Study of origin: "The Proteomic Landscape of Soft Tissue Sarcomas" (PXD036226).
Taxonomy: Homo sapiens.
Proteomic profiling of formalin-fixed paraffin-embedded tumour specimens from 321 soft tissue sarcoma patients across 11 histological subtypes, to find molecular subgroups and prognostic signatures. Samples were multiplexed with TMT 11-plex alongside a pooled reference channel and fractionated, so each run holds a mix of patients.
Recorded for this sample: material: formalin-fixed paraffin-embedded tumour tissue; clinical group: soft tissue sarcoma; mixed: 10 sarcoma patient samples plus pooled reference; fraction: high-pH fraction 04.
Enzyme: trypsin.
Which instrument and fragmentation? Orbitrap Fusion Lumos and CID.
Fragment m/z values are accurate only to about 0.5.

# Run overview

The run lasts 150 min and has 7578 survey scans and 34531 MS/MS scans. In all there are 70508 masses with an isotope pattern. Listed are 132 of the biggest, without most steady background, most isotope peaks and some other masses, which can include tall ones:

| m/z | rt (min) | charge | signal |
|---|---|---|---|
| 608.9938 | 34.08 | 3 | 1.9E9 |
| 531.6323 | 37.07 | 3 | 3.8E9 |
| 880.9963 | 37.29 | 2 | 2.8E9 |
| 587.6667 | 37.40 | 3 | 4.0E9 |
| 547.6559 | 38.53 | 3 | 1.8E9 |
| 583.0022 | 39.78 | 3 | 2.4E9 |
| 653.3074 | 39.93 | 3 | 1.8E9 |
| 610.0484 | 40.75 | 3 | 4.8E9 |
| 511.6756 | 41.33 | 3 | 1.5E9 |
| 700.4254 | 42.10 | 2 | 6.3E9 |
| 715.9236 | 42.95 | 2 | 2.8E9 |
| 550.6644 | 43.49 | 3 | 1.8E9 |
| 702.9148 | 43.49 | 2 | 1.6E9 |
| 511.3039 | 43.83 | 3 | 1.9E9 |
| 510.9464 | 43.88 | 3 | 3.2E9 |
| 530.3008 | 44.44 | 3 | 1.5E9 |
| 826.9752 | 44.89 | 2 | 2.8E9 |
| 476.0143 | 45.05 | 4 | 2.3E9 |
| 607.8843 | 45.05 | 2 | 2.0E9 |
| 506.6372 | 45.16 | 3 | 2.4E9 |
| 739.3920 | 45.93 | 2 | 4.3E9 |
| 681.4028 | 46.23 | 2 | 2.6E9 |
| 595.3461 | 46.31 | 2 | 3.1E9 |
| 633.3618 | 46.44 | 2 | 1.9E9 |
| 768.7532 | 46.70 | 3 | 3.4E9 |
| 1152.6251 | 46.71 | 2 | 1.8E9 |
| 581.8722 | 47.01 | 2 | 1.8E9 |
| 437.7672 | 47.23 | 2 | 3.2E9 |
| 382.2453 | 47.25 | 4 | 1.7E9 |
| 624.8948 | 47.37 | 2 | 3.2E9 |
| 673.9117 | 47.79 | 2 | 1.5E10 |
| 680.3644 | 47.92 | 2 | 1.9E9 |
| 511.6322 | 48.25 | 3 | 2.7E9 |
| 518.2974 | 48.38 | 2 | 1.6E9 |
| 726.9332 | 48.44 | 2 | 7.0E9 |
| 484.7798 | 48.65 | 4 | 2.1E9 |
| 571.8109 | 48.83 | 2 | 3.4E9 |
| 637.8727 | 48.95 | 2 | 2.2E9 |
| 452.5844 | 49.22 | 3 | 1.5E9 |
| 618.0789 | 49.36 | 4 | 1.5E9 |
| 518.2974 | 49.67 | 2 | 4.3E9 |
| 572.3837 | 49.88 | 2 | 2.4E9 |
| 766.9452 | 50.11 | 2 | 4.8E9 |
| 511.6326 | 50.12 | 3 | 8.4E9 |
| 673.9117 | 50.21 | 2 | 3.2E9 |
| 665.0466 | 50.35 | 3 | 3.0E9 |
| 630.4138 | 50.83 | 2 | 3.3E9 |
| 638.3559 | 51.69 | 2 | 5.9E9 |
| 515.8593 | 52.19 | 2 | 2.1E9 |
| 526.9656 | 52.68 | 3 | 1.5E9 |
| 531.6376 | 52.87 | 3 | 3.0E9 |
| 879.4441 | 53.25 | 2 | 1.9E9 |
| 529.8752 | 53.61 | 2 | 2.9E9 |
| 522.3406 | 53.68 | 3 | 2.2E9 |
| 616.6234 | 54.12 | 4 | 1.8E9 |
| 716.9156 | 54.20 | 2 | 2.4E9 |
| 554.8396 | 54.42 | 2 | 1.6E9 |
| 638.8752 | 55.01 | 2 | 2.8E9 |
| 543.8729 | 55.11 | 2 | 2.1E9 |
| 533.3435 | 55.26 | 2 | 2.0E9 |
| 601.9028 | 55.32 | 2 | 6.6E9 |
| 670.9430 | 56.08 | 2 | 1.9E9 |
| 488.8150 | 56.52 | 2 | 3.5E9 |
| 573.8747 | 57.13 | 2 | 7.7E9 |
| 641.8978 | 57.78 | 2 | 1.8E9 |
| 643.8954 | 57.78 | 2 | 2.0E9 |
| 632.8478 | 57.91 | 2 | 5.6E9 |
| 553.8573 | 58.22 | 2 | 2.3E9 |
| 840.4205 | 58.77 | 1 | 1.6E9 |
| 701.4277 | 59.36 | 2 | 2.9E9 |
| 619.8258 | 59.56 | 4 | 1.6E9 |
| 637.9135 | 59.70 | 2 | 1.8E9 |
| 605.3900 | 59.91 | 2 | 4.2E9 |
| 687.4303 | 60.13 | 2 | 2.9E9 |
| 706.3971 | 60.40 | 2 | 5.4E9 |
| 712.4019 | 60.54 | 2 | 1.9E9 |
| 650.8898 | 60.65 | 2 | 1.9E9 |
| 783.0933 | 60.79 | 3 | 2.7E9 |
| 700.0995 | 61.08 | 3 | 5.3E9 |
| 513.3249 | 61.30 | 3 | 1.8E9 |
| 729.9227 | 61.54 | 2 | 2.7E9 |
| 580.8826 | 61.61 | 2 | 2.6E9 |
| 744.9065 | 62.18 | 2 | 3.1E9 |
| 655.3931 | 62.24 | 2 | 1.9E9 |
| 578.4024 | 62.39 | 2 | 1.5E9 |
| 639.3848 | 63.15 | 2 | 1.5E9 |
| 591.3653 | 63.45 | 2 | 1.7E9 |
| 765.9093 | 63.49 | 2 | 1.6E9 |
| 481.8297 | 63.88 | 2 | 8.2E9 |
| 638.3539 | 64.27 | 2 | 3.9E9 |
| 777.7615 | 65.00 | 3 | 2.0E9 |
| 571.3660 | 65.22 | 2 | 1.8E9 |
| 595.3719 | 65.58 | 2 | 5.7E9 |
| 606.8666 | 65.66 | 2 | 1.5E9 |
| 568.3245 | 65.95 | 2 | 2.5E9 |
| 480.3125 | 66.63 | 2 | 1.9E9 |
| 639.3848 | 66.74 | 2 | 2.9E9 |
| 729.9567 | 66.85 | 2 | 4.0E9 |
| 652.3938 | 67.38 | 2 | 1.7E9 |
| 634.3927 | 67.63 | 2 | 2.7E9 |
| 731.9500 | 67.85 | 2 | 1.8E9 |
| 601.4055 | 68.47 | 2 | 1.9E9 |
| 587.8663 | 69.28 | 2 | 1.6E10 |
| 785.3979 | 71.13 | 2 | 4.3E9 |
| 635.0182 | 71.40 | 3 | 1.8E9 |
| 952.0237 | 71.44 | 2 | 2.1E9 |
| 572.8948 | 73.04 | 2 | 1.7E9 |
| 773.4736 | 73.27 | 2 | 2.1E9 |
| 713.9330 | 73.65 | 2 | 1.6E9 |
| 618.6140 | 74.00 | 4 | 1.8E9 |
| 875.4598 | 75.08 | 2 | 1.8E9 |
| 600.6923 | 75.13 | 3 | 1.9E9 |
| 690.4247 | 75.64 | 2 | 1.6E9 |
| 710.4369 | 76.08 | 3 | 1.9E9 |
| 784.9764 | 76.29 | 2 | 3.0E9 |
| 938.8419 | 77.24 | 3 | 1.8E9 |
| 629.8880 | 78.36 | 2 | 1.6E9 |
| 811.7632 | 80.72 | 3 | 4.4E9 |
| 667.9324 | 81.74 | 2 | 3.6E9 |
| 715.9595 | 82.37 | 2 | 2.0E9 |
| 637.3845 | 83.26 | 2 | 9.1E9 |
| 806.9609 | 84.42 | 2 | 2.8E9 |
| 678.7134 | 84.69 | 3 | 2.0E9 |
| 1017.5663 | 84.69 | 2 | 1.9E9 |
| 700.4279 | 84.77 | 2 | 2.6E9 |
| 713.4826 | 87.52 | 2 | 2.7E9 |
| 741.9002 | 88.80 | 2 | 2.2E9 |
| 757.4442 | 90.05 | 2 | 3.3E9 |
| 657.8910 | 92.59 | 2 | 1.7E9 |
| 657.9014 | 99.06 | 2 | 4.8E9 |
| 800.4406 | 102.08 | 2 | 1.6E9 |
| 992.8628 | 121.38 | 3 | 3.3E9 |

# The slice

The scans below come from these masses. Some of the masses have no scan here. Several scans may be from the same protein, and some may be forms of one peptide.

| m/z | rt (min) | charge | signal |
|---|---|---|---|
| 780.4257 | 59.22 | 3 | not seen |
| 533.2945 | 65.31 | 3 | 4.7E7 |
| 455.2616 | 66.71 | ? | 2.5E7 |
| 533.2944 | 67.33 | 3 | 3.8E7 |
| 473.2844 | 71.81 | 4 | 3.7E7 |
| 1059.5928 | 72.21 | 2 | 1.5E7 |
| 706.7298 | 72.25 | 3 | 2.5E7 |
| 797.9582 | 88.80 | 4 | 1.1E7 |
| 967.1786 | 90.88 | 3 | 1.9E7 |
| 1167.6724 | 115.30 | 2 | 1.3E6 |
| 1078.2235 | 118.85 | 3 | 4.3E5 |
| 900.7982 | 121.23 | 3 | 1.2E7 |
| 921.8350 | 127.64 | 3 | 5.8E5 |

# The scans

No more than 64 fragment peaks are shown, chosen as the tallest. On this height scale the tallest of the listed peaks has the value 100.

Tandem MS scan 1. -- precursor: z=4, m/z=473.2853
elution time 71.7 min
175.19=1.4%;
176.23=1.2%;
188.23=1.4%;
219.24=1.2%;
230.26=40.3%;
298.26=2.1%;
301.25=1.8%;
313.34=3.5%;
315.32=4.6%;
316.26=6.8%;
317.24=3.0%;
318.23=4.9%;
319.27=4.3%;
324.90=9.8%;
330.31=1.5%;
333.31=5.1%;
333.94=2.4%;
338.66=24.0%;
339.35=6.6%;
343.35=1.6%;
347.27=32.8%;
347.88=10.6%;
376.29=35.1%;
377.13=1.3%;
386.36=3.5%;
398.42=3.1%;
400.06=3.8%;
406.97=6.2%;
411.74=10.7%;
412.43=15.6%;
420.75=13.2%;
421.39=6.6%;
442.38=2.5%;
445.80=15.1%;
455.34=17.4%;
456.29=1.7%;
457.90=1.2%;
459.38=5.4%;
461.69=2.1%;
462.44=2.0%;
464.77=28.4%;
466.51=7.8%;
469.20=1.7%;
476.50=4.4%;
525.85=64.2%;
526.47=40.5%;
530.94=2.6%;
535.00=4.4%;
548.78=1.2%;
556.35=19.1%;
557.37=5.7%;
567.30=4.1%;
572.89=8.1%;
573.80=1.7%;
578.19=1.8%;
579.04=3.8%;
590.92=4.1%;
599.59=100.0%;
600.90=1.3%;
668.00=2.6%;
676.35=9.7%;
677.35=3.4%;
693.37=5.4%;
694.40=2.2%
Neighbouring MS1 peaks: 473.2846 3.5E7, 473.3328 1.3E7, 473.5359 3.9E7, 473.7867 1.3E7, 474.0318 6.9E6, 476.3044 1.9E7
Match: none found

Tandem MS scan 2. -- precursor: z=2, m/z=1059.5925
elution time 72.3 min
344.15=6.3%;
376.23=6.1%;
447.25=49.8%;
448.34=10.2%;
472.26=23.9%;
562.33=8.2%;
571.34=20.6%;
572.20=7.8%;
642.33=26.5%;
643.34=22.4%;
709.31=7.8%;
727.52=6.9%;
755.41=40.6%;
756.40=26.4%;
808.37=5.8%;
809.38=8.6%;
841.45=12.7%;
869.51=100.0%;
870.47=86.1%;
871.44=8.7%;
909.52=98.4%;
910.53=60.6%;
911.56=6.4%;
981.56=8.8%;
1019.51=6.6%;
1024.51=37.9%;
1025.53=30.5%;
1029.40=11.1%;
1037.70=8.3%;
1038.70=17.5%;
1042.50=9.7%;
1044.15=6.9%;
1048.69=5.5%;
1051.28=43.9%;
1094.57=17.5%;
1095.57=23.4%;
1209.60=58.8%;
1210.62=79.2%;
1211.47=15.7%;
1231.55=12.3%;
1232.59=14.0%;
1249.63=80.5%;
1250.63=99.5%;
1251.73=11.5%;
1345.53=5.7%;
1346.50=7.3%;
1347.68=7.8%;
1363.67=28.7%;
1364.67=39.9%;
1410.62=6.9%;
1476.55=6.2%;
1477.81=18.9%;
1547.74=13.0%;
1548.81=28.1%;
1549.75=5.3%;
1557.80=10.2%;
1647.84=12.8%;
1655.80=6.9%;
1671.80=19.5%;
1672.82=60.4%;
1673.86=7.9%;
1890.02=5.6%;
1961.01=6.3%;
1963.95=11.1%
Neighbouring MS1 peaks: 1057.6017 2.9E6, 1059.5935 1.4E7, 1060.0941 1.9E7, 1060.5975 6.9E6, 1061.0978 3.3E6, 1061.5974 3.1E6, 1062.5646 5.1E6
Match: (tmt)-NQVALNPQN(deam)TVFDAK(tmt) (near certain)
Source protein: Heat shock 70 kDa protein 1A (HSPA1A, P0DMV8)
Fragment annotation:
344.15=6.3% "b1";
376.23=6.1% "y1";
447.25=49.8% "y2";
448.34=10.2% "y2 isotope";
472.26=23.9% "b2";
562.33=8.2% "y3";
571.34=20.6% "b3";
572.20=7.8% "b3 isotope";
642.33=26.5% "b4";
643.34=22.4% "?";
709.31=7.8% "y4";
727.52=6.9% "a5";
755.41=40.6% "b5";
756.40=26.4% "?";
808.37=5.8% "y5";
809.38=8.6% "?";
841.45=12.7% "a6";
869.51=100.0% "b6";
870.47=86.1% "?";
871.44=8.7% "?";
909.52=98.4% "y6";
910.53=60.6% "y6 isotope";
911.56=6.4% "?";
981.56=8.8% "?";
1019.51=6.6% "?";
1024.51=37.9% "y7";
1025.53=30.5% "y7 isotope";
1029.40=11.1% "?";
1037.70=8.3% "?";
1038.70=17.5% "?";
1042.50=9.7% "?";
1044.15=6.9% "?";
1048.69=5.5% "?";
1051.28=43.9% "?";
1094.57=17.5% "b8";
1095.57=23.4% "?";
1209.60=58.8% "b9";
1210.62=79.2% "?";
1211.47=15.7% "?";
1231.55=12.3% "y9-H2O";
1232.59=14.0% "y9-NH3";
1249.63=80.5% "y9";
1250.63=99.5% "?";
1251.73=11.5% "?";
1345.53=5.7% "y10-H2O";
1346.50=7.3% "y10-NH3";
1347.68=7.8% "y10-NH3 isotope";
1363.67=28.7% "y10";
1364.67=39.9% "?";
1410.62=6.9% "?";
1476.55=6.2% "?";
1477.81=18.9% "?";
1547.74=13.0% "y12";
1548.81=28.1% "?";
1549.75=5.3% "?";
1557.80=10.2% "?";
1647.84=12.8% "?";
1655.80=6.9% "?";
1671.80=19.5% "b13";
1672.82=60.4% "?";
1673.86=7.9% "?";
1890.02=5.6% "?";
1961.01=6.3% "?";
1963.95=11.1% "?"

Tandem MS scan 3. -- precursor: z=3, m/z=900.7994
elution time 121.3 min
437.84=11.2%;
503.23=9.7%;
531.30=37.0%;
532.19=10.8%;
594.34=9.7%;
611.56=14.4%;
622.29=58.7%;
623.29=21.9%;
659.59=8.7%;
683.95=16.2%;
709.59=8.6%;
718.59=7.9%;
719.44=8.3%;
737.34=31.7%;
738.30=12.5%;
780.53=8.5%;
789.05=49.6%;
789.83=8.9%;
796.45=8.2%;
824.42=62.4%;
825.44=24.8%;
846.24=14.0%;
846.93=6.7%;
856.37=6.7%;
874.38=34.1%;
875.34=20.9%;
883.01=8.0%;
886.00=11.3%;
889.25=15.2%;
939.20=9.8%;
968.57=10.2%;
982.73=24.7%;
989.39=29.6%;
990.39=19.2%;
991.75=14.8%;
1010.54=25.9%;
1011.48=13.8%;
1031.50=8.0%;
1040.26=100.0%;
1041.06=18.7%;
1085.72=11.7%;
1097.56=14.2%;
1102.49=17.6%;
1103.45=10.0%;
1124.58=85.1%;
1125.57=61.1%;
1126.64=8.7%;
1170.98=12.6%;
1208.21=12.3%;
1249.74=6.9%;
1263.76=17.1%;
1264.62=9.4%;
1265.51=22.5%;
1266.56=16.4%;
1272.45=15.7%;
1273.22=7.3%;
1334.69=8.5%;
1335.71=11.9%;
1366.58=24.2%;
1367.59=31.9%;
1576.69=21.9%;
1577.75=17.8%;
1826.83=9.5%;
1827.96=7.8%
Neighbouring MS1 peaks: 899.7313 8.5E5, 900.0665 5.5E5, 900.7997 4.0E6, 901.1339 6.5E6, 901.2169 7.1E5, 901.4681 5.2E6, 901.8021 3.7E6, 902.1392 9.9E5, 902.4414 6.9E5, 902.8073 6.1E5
Match: (tmt)-GPFPPVWNPITYLDHN(deam)NFWR (very likely); else (tmt)-GPFPPVWNPITYLDHNN(deam)FWR (long shot)
Source protein: Amine oxidase [flavin-containing] B (MAOB, P27338)
Fragment annotation for the leading candidate:
437.84=11.2% "y6^2+";
503.23=9.7% "a3";
531.30=37.0% "b3";
532.19=10.8% "b3 isotope";
594.34=9.7% "?";
611.56=14.4% "?";
622.29=58.7% "y4";
623.29=21.9% "y4 isotope";
659.59=8.7% "?";
683.95=16.2% "y10^2+";
709.59=8.6% "b11-H2O^2+";
718.59=7.9% "b11^2+";
719.44=8.3% "?";
737.34=31.7% "y5";
738.30=12.5% "y5 isotope";
780.53=8.5% "?";
789.05=49.6% "y12^2+";
789.83=8.9% "?";
796.45=8.2% "a6";
824.42=62.4% "b6";
825.44=24.8% "b6 isotope";
846.24=14.0% "y13^2+";
846.93=6.7% "?";
856.37=6.7% "?";
874.38=34.1% "y6";
875.34=20.9% "y6 isotope";
883.01=8.0% "?";
886.00=11.3% "?";
889.25=15.2% "?";
939.20=9.8% "y14^2+";
968.57=10.2% "?";
982.73=24.7% "b15^2+";
989.39=29.6% "y7";
990.39=19.2% "y7 isotope";
991.75=14.8% "?";
1010.54=25.9% "b7";
1011.48=13.8% "b7 isotope";
1031.50=8.0% "?";
1040.26=100.0% "b16^2+";
1041.06=18.7% "?";
1085.72=11.7% "y17^2+";
1097.56=14.2% "?";
1102.49=17.6% "y8";
1103.45=10.0% "y8 isotope";
1124.58=85.1% "b8";
1125.57=61.1% "b8 isotope";
1126.64=8.7% "?";
1170.98=12.6% "b18^2+";
1208.21=12.3% "?";
1249.74=6.9% "?";
1263.76=17.1% "b19^2+";
1264.62=9.4% "?";
1265.51=22.5% "y9";
1266.56=16.4% "y9 isotope";
1272.45=15.7% "?";
1273.22=7.3% "?";
1334.69=8.5% "b10";
1335.71=11.9% "?";
1366.58=24.2% "y10";
1367.59=31.9% "?";
1576.69=21.9% "y12";
1577.75=17.8% "y12 isotope";
1826.83=9.5% "b14";
1827.96=7.8% "b14 isotope"

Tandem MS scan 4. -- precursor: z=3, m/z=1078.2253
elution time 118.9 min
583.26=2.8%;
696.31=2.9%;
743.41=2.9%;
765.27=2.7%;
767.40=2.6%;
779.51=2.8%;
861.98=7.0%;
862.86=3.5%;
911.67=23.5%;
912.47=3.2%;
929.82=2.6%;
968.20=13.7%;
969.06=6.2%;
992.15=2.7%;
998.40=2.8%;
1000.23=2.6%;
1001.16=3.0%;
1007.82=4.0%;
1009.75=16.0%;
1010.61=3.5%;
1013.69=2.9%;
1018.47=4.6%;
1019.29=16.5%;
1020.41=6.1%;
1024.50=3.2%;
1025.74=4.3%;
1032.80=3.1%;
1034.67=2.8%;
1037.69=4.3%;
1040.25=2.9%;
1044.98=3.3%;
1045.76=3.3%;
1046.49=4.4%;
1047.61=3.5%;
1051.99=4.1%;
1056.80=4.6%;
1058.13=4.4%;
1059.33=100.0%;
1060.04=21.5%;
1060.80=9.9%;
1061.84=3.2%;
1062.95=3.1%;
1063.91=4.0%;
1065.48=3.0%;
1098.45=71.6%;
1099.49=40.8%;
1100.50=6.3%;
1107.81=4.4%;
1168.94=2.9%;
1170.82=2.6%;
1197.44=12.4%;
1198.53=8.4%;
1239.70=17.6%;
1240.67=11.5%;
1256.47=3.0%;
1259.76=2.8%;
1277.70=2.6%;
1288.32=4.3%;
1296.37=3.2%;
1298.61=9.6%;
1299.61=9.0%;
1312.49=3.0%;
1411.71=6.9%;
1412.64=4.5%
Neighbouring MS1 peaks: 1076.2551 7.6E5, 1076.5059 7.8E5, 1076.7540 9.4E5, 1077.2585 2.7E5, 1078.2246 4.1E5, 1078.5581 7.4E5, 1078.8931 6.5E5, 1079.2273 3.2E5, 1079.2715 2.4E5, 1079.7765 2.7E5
Match: (tmt)-EIAEAYLGYPVTN(deam)AVITVPAYFN(deam)DSQR (toss-up); else (tmt)-EIAEAYLGYPVTN(deam)AVITVPAYFNDSQ(deam)R (long shot)
Source protein: Heat shock 70 kDa protein 1A (HSPA1A, P0DMV8), if the peptide is right
Fragment annotation for the leading candidate:
583.26=2.8% "?";
696.31=2.9% "?";
743.41=2.9% "b5";
765.27=2.7% "?";
767.40=2.6% "y6";
779.51=2.8% "?";
861.98=7.0% "b14^2+";
862.86=3.5% "?";
911.67=23.5% "b15^2+";
912.47=3.2% "?";
929.82=2.6% "?";
968.20=13.7% "b16^2+";
969.06=6.2% "?";
992.15=2.7% "?";
998.40=2.8% "?";
1000.23=2.6% "?";
1001.16=3.0% "?";
1007.82=4.0% "?";
1009.75=16.0% "b17-H2O^2+";
1010.61=3.5% "?";
1013.69=2.9% "?";
1018.47=4.6% "?";
1019.29=16.5% "?";
1020.41=6.1% "?";
1024.50=3.2% "?";
1025.74=4.3% "?";
1032.80=3.1% "?";
1034.67=2.8% "?";
1037.69=4.3% "?";
1040.25=2.9% "?";
1044.98=3.3% "?";
1045.76=3.3% "?";
1046.49=4.4% "?";
1047.61=3.5% "?";
1051.99=4.1% "?";
1056.80=4.6% "?";
1058.13=4.4% "?";
1059.33=100.0% "b18-H2O^2+";
1060.04=21.5% "?";
1060.80=9.9% "?";
1061.84=3.2% "?";
1062.95=3.1% "?";
1063.91=4.0% "?";
1065.48=3.0% "?";
1098.45=71.6% "y9";
1099.49=40.8% "y9 isotope";
1100.50=6.3% "?";
1107.81=4.4% "?";
1168.94=2.9% "?";
1170.82=2.6% "?";
1197.44=12.4% "y10";
1198.53=8.4% "y10 isotope";
1239.70=17.6% "b9";
1240.67=11.5% "b9 isotope";
1256.47=3.0% "?";
1259.76=2.8% "?";
1277.70=2.6% "?";
1288.32=4.3% "?";
1296.37=3.2% "?";
1298.61=9.6% "y11";
1299.61=9.0% "y11 isotope";
1312.49=3.0% "?";
1411.71=6.9% "y12";
1412.64=4.5% "y12 isotope"

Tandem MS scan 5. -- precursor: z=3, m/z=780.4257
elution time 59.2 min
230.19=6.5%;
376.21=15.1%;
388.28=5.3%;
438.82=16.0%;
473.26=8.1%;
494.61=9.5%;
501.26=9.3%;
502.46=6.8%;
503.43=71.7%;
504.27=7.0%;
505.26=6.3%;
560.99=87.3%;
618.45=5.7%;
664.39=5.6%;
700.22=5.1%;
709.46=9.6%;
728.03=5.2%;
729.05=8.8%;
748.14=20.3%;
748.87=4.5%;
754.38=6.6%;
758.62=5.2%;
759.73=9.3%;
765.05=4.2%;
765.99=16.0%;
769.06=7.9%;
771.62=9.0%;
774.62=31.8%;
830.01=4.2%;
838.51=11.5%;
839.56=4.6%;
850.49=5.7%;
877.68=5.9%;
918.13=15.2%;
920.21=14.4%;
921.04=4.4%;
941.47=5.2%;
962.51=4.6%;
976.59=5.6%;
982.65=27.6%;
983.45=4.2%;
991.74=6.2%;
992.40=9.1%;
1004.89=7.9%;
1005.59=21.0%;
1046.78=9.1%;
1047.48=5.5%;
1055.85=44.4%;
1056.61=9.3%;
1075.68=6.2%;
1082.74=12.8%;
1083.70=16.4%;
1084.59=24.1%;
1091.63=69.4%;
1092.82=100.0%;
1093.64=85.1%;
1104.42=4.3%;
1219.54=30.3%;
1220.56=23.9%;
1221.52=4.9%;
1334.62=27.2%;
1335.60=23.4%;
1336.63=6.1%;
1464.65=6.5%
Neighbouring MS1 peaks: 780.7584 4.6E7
Match: (tmt)-TGLYNYYDDE(me)K(tmt)EK(tmt) (likely); else (tmt)-TGLYNYYDDEK(tmt)E(me)K(tmt) (long shot)
Source protein: Serpin H1 (SERPINH1, P50454)
Fragment annotation for the leading candidate:
230.19=6.5% "?";
376.21=15.1% "y1";
388.28=5.3% "b2";
438.82=16.0% "?";
473.26=8.1% "a3";
494.61=9.5% "?";
501.26=9.3% "b3";
502.46=6.8% "?";
503.43=71.7% "y4^2+";
504.27=7.0% "?";
505.26=6.3% "?";
560.99=87.3% "y5^2+";
618.45=5.7% "y6^2+";
664.39=5.6% "b4";
700.22=5.1% "y7^2+";
709.46=9.6% "?";
728.03=5.2% "?";
729.05=8.8% "?";
748.14=20.3% "?";
748.87=4.5% "?";
754.38=6.6% "?";
758.62=5.2% "?";
759.73=9.3% "?";
765.05=4.2% "?";
765.99=16.0% "?";
769.06=7.9% "?";
771.62=9.0% "?";
774.62=31.8% "p-H2O^3+";
830.01=4.2% "?";
838.51=11.5% "y9^2+";
839.56=4.6% "?";
850.49=5.7% "?";
877.68=5.9% "?";
918.13=15.2% "b11^2+";
920.21=14.4% "y10^2+";
921.04=4.4% "?";
941.47=5.2% "b6";
962.51=4.6% "?";
976.59=5.6% "y11^2+";
982.65=27.6% "b12^2+";
983.45=4.2% "?";
991.74=6.2% "?";
992.40=9.1% "?";
1004.89=7.9% "y12^2+";
1005.59=21.0% "y4";
1046.78=9.1% "?";
1047.48=5.5% "?";
1055.85=44.4% "?";
1056.61=9.3% "?";
1075.68=6.2% "?";
1082.74=12.8% "?";
1083.70=16.4% "?";
1084.59=24.1% "?";
1091.63=69.4% "?";
1092.82=100.0% "?";
1093.64=85.1% "?";
1104.42=4.3% "b7";
1219.54=30.3% "b8";
1220.56=23.9% "b8 isotope";
1221.52=4.9% "?";
1334.62=27.2% "b9";
1335.60=23.4% "b9 isotope";
1336.63=6.1% "?";
1464.65=6.5% "?"

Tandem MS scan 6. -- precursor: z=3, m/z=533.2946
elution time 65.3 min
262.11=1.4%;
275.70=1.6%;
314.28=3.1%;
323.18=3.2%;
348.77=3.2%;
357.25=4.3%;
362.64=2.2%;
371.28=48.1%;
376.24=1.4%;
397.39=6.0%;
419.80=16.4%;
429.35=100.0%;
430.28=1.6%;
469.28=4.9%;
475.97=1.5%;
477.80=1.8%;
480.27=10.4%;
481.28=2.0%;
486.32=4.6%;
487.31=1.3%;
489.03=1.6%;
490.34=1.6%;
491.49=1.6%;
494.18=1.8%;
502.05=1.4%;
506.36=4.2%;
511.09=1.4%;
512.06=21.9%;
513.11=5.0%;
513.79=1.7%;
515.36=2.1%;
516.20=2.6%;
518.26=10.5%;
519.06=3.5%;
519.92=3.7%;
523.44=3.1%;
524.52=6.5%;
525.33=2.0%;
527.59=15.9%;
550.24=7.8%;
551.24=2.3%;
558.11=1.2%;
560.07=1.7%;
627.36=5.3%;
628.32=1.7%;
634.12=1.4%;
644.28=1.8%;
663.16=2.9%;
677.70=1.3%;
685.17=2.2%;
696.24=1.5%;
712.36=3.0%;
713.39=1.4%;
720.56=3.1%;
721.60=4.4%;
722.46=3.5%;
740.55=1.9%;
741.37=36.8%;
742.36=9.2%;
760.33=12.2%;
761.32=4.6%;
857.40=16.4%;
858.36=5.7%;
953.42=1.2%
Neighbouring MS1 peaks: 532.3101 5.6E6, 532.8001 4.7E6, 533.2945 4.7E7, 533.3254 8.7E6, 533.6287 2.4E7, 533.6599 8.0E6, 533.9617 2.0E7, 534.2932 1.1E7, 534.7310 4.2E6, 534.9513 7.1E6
Match: (tmt)-IHFNPPLPM(ox)MR (likely); else (tmt)-IHFNPPLPMM(ox)R (long shot)
Source protein: Amine oxidase [flavin-containing] B (MAOB, P27338)
Fragment annotation for the leading candidate:
262.11=1.4% "?";
275.70=1.6% "?";
314.28=3.1% "b3^2+";
323.18=3.2% "?";
348.77=3.2% "?";
357.25=4.3% "?";
362.64=2.2% "?";
371.28=48.1% "b4^2+";
376.24=1.4% "?";
397.39=6.0% "?";
419.80=16.4% "b5^2+";
429.35=100.0% "y7^2+";
430.28=1.6% "?";
469.28=4.9% "?";
475.97=1.5% "?";
477.80=1.8% "?";
480.27=10.4% "b2";
481.28=2.0% "b2 isotope";
486.32=4.6% "y8^2+";
487.31=1.3% "?";
489.03=1.6% "?";
490.34=1.6% "?";
491.49=1.6% "?";
494.18=1.8% "?";
502.05=1.4% "?";
506.36=4.2% "?";
511.09=1.4% "?";
512.06=21.9% "?";
513.11=5.0% "?";
513.79=1.7% "?";
515.36=2.1% "?";
516.20=2.6% "?";
518.26=10.5% "?";
519.06=3.5% "?";
519.92=3.7% "?";
523.44=3.1% "?";
524.52=6.5% "?";
525.33=2.0% "?";
527.59=15.9% "p-H2O^3+";
550.24=7.8% "y4";
551.24=2.3% "y4 isotope";
558.11=1.2% "?";
560.07=1.7% "?";
627.36=5.3% "b3";
628.32=1.7% "b3 isotope";
634.12=1.4% "?";
644.28=1.8% "?";
663.16=2.9% "?";
677.70=1.3% "?";
685.17=2.2% "?";
696.24=1.5% "?";
712.36=3.0% "b10^2+";
713.39=1.4% "?";
720.56=3.1% "?";
721.60=4.4% "?";
722.46=3.5% "?";
740.55=1.9% "?";
741.37=36.8% "b4";
742.36=9.2% "b4 isotope";
760.33=12.2% "y6";
761.32=4.6% "y6 isotope";
857.40=16.4% "y7";
858.36=5.7% "y7 isotope";
953.42=1.2% "?"

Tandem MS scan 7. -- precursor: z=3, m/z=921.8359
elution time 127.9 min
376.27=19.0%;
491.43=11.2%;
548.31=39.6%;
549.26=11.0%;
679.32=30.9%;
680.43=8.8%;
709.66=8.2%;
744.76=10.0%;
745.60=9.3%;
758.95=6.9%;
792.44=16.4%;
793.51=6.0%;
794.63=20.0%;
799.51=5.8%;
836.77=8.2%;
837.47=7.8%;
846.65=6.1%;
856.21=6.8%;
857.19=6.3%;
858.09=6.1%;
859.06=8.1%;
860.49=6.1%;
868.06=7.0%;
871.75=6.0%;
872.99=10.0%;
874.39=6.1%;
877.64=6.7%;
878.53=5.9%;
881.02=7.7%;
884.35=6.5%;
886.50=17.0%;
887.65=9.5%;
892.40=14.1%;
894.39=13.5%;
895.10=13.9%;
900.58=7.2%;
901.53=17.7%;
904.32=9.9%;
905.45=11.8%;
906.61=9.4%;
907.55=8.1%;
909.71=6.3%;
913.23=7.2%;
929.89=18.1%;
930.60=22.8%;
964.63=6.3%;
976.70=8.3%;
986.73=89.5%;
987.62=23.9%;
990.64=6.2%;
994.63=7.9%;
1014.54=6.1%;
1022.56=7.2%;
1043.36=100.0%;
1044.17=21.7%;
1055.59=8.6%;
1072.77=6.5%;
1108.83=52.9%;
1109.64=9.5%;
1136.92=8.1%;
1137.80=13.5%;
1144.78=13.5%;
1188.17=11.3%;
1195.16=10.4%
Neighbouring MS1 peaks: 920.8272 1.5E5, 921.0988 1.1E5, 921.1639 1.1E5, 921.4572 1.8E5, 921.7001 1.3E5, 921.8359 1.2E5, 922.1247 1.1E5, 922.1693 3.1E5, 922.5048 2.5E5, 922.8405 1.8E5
Match: (tmt)-SIN(deam)PDEAVAYGAAVQAAILMGDK(tmt) (likely); else (tmt)-SINPDEAVAYGAAVQ(deam)AAILMGDK(tmt) (long shot)
Source protein: Heat shock 70 kDa protein 1A (HSPA1A, P0DMV8) (or a close relative)
Fragment annotation for the leading candidate:
376.27=19.0% "y1";
491.43=11.2% "y2";
548.31=39.6% "y3";
549.26=11.0% "y3 isotope";
679.32=30.9% "y4";
680.43=8.8% "y4 isotope";
709.66=8.2% "?";
744.76=10.0% "?";
745.60=9.3% "?";
758.95=6.9% "?";
792.44=16.4% "y5";
793.51=6.0% "y5 isotope";
794.63=20.0% "?";
799.51=5.8% "?";
836.77=8.2% "?";
837.47=7.8% "?";
846.65=6.1% "?";
856.21=6.8% "?";
857.19=6.3% "?";
858.09=6.1% "?";
859.06=8.1% "b15^2+";
860.49=6.1% "?";
868.06=7.0% "?";
871.75=6.0% "?";
872.99=10.0% "?";
874.39=6.1% "?";
877.64=6.7% "?";
878.53=5.9% "?";
881.02=7.7% "?";
884.35=6.5% "?";
886.50=17.0% "b6";
887.65=9.5% "b6 isotope";
892.40=14.1% "?";
894.39=13.5% "b16^2+";
895.10=13.9% "?";
900.58=7.2% "?";
901.53=17.7% "?";
904.32=9.9% "y16^2+";
905.45=11.8% "y6";
906.61=9.4% "?";
907.55=8.1% "?";
909.71=6.3% "?";
913.23=7.2% "?";
929.89=18.1% "b17^2+";
930.60=22.8% "?";
964.63=6.3% "?";
976.70=8.3% "y7";
986.73=89.5% "b18^2+";
987.62=23.9% "?";
990.64=6.2% "?";
994.63=7.9% "?";
1014.54=6.1% "?";
1022.56=7.2% "?";
1043.36=100.0% "b19^2+";
1044.17=21.7% "?";
1055.59=8.6% "?";
1072.77=6.5% "?";
1108.83=52.9% "b20^2+";
1109.64=9.5% "?";
1136.92=8.1% "?";
1137.80=13.5% "?";
1144.78=13.5% "?";
1188.17=11.3% "?";
1195.16=10.4% "?"

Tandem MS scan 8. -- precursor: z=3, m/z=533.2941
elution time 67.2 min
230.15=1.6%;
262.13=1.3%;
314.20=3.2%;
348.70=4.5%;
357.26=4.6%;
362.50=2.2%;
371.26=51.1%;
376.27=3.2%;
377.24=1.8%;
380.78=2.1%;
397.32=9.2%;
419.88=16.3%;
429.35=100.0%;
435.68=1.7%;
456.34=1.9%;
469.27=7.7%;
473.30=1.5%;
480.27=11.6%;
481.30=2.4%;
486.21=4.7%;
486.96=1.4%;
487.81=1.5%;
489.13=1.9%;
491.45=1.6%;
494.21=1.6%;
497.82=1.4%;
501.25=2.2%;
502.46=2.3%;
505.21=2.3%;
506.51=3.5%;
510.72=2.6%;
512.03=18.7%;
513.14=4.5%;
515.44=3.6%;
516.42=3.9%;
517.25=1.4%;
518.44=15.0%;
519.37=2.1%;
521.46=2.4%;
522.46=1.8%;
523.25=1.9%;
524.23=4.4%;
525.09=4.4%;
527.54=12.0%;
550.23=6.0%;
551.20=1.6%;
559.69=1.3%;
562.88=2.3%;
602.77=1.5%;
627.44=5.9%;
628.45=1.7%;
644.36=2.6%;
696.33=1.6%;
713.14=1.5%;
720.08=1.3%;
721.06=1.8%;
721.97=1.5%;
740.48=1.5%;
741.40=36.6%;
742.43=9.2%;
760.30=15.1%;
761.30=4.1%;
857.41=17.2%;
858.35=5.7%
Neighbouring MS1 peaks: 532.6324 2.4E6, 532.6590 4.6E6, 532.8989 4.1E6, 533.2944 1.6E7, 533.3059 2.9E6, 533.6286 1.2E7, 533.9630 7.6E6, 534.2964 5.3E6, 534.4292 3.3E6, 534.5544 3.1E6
Match: (tmt)-IHFNPPLPM(ox)MR (likely); else (tmt)-IHFNPPLPMM(ox)R (long shot)
Source protein: Amine oxidase [flavin-containing] B (MAOB, P27338)
Fragment annotation for the leading candidate:
230.15=1.6% "?";
262.13=1.3% "?";
314.20=3.2% "b3^2+";
348.70=4.5% "?";
357.26=4.6% "?";
362.50=2.2% "?";
371.26=51.1% "b4^2+";
376.27=3.2% "?";
377.24=1.8% "?";
380.78=2.1% "y6^2+";
397.32=9.2% "?";
419.88=16.3% "b5^2+";
429.35=100.0% "y7^2+";
435.68=1.7% "?";
456.34=1.9% "?";
469.27=7.7% "?";
473.30=1.5% "?";
480.27=11.6% "b2";
481.30=2.4% "b2 isotope";
486.21=4.7% "y8^2+";
486.96=1.4% "?";
487.81=1.5% "?";
489.13=1.9% "?";
491.45=1.6% "?";
494.21=1.6% "?";
497.82=1.4% "?";
501.25=2.2% "?";
502.46=2.3% "?";
505.21=2.3% "?";
506.51=3.5% "?";
510.72=2.6% "?";
512.03=18.7% "?";
513.14=4.5% "?";
515.44=3.6% "?";
516.42=3.9% "?";
517.25=1.4% "?";
518.44=15.0% "?";
519.37=2.1% "?";
521.46=2.4% "?";
522.46=1.8% "?";
523.25=1.9% "?";
524.23=4.4% "?";
525.09=4.4% "?";
527.54=12.0% "p-H2O^3+";
550.23=6.0% "y4";
551.20=1.6% "y4 isotope";
559.69=1.3% "?";
562.88=2.3% "?";
602.77=1.5% "?";
627.44=5.9% "b3";
628.45=1.7% "b3 isotope";
644.36=2.6% "?";
696.33=1.6% "?";
713.14=1.5% "?";
720.08=1.3% "?";
721.06=1.8% "?";
721.97=1.5% "?";
740.48=1.5% "?";
741.40=36.6% "b4";
742.43=9.2% "b4 isotope";
760.30=15.1% "y6";
761.30=4.1% "y6 isotope";
857.41=17.2% "y7";
858.35=5.7% "y7 isotope"

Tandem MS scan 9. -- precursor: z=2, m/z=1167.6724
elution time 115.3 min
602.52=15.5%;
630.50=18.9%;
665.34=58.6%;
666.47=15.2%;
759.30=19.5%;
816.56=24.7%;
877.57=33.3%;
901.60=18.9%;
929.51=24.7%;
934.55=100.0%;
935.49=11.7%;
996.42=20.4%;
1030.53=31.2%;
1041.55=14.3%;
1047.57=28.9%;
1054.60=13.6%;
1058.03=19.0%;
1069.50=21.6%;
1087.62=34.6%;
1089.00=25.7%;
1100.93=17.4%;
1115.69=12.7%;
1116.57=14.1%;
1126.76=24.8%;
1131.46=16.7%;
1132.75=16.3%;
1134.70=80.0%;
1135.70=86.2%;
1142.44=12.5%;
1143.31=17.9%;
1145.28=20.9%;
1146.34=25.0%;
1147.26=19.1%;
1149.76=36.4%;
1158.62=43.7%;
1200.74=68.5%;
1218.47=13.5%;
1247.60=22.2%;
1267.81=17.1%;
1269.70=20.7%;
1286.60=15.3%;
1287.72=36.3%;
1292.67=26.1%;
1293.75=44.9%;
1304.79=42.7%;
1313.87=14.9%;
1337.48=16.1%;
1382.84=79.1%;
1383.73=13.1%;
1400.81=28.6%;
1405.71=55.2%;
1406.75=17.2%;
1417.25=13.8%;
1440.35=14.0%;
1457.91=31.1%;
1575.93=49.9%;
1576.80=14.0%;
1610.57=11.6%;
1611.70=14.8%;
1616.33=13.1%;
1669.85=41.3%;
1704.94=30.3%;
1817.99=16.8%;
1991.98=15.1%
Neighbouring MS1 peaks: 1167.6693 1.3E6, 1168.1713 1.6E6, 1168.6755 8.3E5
Match: (tmt)-SSYYK(tmt)SLLSAEEAAK(tmt) (toss-up)
Source protein: Staphylococcal nuclease domain-containing protein 1 (SND1, Q7KZF4), if the peptide is right
Fragment annotation:
602.52=15.5% "?";
630.50=18.9% "?";
665.34=58.6% "?";
666.47=15.2% "?";
759.30=19.5% "?";
816.56=24.7% "?";
877.57=33.3% "?";
901.60=18.9% "?";
929.51=24.7% "?";
934.55=100.0% "y7";
935.49=11.7% "y7 isotope";
996.42=20.4% "?";
1030.53=31.2% "y8-NH3";
1041.55=14.3% "?";
1047.57=28.9% "y8";
1054.60=13.6% "?";
1058.03=19.0% "?";
1069.50=21.6% "?";
1087.62=34.6% "b5";
1089.00=25.7% "?";
1100.93=17.4% "?";
1115.69=12.7% "?";
1116.57=14.1% "?";
1126.76=24.8% "?";
1131.46=16.7% "?";
1132.75=16.3% "?";
1134.70=80.0% "?";
1135.70=86.2% "?";
1142.44=12.5% "?";
1143.31=17.9% "?";
1145.28=20.9% "?";
1146.34=25.0% "?";
1147.26=19.1% "?";
1149.76=36.4% "?";
1158.62=43.7% "p-H2O^2+";
1200.74=68.5% "?";
1218.47=13.5% "?";
1247.60=22.2% "y10";
1267.81=17.1% "?";
1269.70=20.7% "b7-H2O";
1286.60=15.3% "?";
1287.72=36.3% "b7";
1292.67=26.1% "?";
1293.75=44.9% "?";
1304.79=42.7% "?";
1313.87=14.9% "?";
1337.48=16.1% "?";
1382.84=79.1% "b8-H2O";
1383.73=13.1% "b8-H2O isotope";
1400.81=28.6% "b8";
1405.71=55.2% "?";
1406.75=17.2% "?";
1417.25=13.8% "?";
1440.35=14.0% "?";
1457.91=31.1% "?";
1575.93=49.9% "?";
1576.80=14.0% "?";
1610.57=11.6% "?";
1611.70=14.8% "?";
1616.33=13.1% "?";
1669.85=41.3% "b11-H2O";
1704.94=30.3% "?";
1817.99=16.8% "?";
1991.98=15.1% "?"

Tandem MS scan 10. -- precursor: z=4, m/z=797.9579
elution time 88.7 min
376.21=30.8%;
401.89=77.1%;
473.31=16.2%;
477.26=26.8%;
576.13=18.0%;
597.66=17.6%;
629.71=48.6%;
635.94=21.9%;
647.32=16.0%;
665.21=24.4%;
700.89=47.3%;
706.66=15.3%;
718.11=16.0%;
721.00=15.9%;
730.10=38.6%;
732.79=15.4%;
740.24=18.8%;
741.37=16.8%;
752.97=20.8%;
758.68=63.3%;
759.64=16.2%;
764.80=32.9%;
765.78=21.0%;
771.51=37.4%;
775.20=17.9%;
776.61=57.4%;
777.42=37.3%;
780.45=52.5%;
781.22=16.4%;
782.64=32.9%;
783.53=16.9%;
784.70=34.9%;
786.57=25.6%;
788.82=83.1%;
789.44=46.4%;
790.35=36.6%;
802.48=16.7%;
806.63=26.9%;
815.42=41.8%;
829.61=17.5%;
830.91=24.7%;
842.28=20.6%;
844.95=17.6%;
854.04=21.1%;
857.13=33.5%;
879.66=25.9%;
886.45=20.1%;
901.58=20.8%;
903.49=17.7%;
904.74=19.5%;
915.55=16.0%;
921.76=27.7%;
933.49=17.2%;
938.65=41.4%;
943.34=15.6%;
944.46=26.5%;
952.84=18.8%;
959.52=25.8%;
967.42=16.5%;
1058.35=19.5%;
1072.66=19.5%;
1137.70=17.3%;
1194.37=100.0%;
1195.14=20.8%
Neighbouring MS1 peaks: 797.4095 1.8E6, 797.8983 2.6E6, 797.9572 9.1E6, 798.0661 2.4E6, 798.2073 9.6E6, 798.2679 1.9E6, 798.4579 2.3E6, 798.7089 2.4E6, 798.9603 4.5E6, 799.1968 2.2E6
Match: unknown

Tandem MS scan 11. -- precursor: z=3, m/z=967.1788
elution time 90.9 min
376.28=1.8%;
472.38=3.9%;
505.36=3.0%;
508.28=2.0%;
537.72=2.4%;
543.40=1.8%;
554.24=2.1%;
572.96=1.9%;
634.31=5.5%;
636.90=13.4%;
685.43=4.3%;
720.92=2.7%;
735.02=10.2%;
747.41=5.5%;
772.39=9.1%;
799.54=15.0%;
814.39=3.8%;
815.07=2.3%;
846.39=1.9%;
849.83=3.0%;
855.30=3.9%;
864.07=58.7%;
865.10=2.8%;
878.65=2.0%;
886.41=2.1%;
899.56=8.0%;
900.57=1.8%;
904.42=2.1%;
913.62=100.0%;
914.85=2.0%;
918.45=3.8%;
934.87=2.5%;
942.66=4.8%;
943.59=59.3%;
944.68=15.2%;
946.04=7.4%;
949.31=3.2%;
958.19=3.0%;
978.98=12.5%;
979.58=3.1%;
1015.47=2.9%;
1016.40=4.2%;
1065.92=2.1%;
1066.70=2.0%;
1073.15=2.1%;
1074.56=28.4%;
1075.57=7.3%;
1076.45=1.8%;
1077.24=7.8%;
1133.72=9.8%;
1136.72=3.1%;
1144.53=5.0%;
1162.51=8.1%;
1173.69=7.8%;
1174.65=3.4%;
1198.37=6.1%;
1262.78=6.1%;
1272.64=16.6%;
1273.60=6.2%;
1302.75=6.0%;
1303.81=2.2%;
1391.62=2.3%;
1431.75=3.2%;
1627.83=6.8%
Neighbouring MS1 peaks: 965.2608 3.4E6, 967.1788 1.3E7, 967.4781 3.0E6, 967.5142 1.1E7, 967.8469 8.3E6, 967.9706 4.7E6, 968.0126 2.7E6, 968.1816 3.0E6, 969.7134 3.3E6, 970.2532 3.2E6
Match: (tmt)-VWAHYEEQPVEEVMPVLEEK(tmt) (near certain)
Source protein: Staphylococcal nuclease domain-containing protein 1 (SND1, Q7KZF4)
Fragment annotation:
376.28=1.8% "y1";
472.38=3.9% "y6^2+";
505.36=3.0% "y2";
508.28=2.0% "b6^2+";
537.72=2.4% "?";
543.40=1.8% "?";
554.24=2.1% "?";
572.96=1.9% "?";
634.31=5.5% "y3";
636.90=13.4% "b8^2+";
685.43=4.3% "b9^2+";
720.92=2.7% "?";
735.02=10.2% "b10^2+";
747.41=5.5% "y4";
772.39=9.1% "y17^3+";
799.54=15.0% "b11^2+";
814.39=3.8% "y12^2+";
815.07=2.3% "?";
846.39=1.9% "?";
849.83=3.0% "?";
855.30=3.9% "?";
864.07=58.7% "b12^2+";
865.10=2.8% "?";
878.65=2.0% "y13^2+";
886.41=2.1% "b5";
899.56=8.0% "?";
900.57=1.8% "?";
904.42=2.1% "b13-H2O^2+";
913.62=100.0% "b13^2+";
914.85=2.0% "?";
918.45=3.8% "?";
934.87=2.5% "?";
942.66=4.8% "?";
943.59=59.3% "y6";
944.68=15.2% "y6 isotope";
946.04=7.4% "?";
949.31=3.2% "?";
958.19=3.0% "?";
978.98=12.5% "b14^2+";
979.58=3.1% "?";
1015.47=2.9% "b6";
1016.40=4.2% "?";
1065.92=2.1% "?";
1066.70=2.0% "?";
1073.15=2.1% "?";
1074.56=28.4% "y7";
1075.57=7.3% "y7 isotope";
1076.45=1.8% "?";
1077.24=7.8% "b16^2+";
1133.72=9.8% "b17^2+";
1136.72=3.1% "?";
1144.53=5.0% "b7";
1162.51=8.1% "?";
1173.69=7.8% "y8";
1174.65=3.4% "y8 isotope";
1198.37=6.1% "?";
1262.78=6.1% "b19^2+";
1272.64=16.6% "b8";
1273.60=6.2% "b8 isotope";
1302.75=6.0% "y9";
1303.81=2.2% "y9 isotope";
1391.62=2.3% "?";
1431.75=3.2% "y10";
1627.83=6.8% "y12"

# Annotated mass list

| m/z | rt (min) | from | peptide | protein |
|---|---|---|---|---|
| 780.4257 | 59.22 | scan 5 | (tmt)-TGLYNYYDDE(me)K(tmt)EK(tmt) (site uncertain) | SERPINH1 |
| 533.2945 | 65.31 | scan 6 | (tmt)-IHFNPPLPM(ox)MR (site uncertain) | MAOB |
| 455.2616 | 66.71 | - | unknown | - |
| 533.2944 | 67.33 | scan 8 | (tmt)-IHFNPPLPM(ox)MR (site uncertain) | MAOB |
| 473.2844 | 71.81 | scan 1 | unknown | - |
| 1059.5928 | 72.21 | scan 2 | (tmt)-NQVALNPQN(deam)TVFDAK(tmt) | HSPA1A |
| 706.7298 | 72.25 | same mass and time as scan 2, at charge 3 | (tmt)-NQVALNPQN(deam)TVFDAK(tmt) | HSPA1A |
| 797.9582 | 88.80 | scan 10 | unknown | - |
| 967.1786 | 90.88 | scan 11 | (tmt)-VWAHYEEQPVEEVMPVLEEK(tmt) | SND1 |
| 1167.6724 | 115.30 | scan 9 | (tmt)-SSYYK(tmt)SLLSAEEAAK(tmt) (only a guess) | SND1, if the peptide is right |
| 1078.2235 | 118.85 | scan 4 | (tmt)-EIAEAYLGYPVTN(deam)AVITVPAYFN(deam)DSQR (uncertain) | HSPA1A, if the peptide is right |
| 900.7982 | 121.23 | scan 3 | (tmt)-GPFPPVWNPITYLDHN(deam)NFWR (site uncertain) | MAOB |
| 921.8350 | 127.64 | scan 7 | (tmt)-SIN(deam)PDEAVAYGAAVQAAILMGDK(tmt) (site uncertain) | HSPA1A (or a close relative) |

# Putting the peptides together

- Scans 2 and 7: 2 peptides of Heat shock 70 kDa protein 1A (HSPA1A, P0DMV8). These scans cover residues 57-71 and 362-384 of its 641 residues. 1 of the peptides could also come from a close relative. Scan 4 may belong here too.
- Scans 3, 6 and 8: 2 peptides of Amine oxidase [flavin-containing] B (MAOB, P27338). These scans cover residues 101-120 and 272-282 of its 520 residues.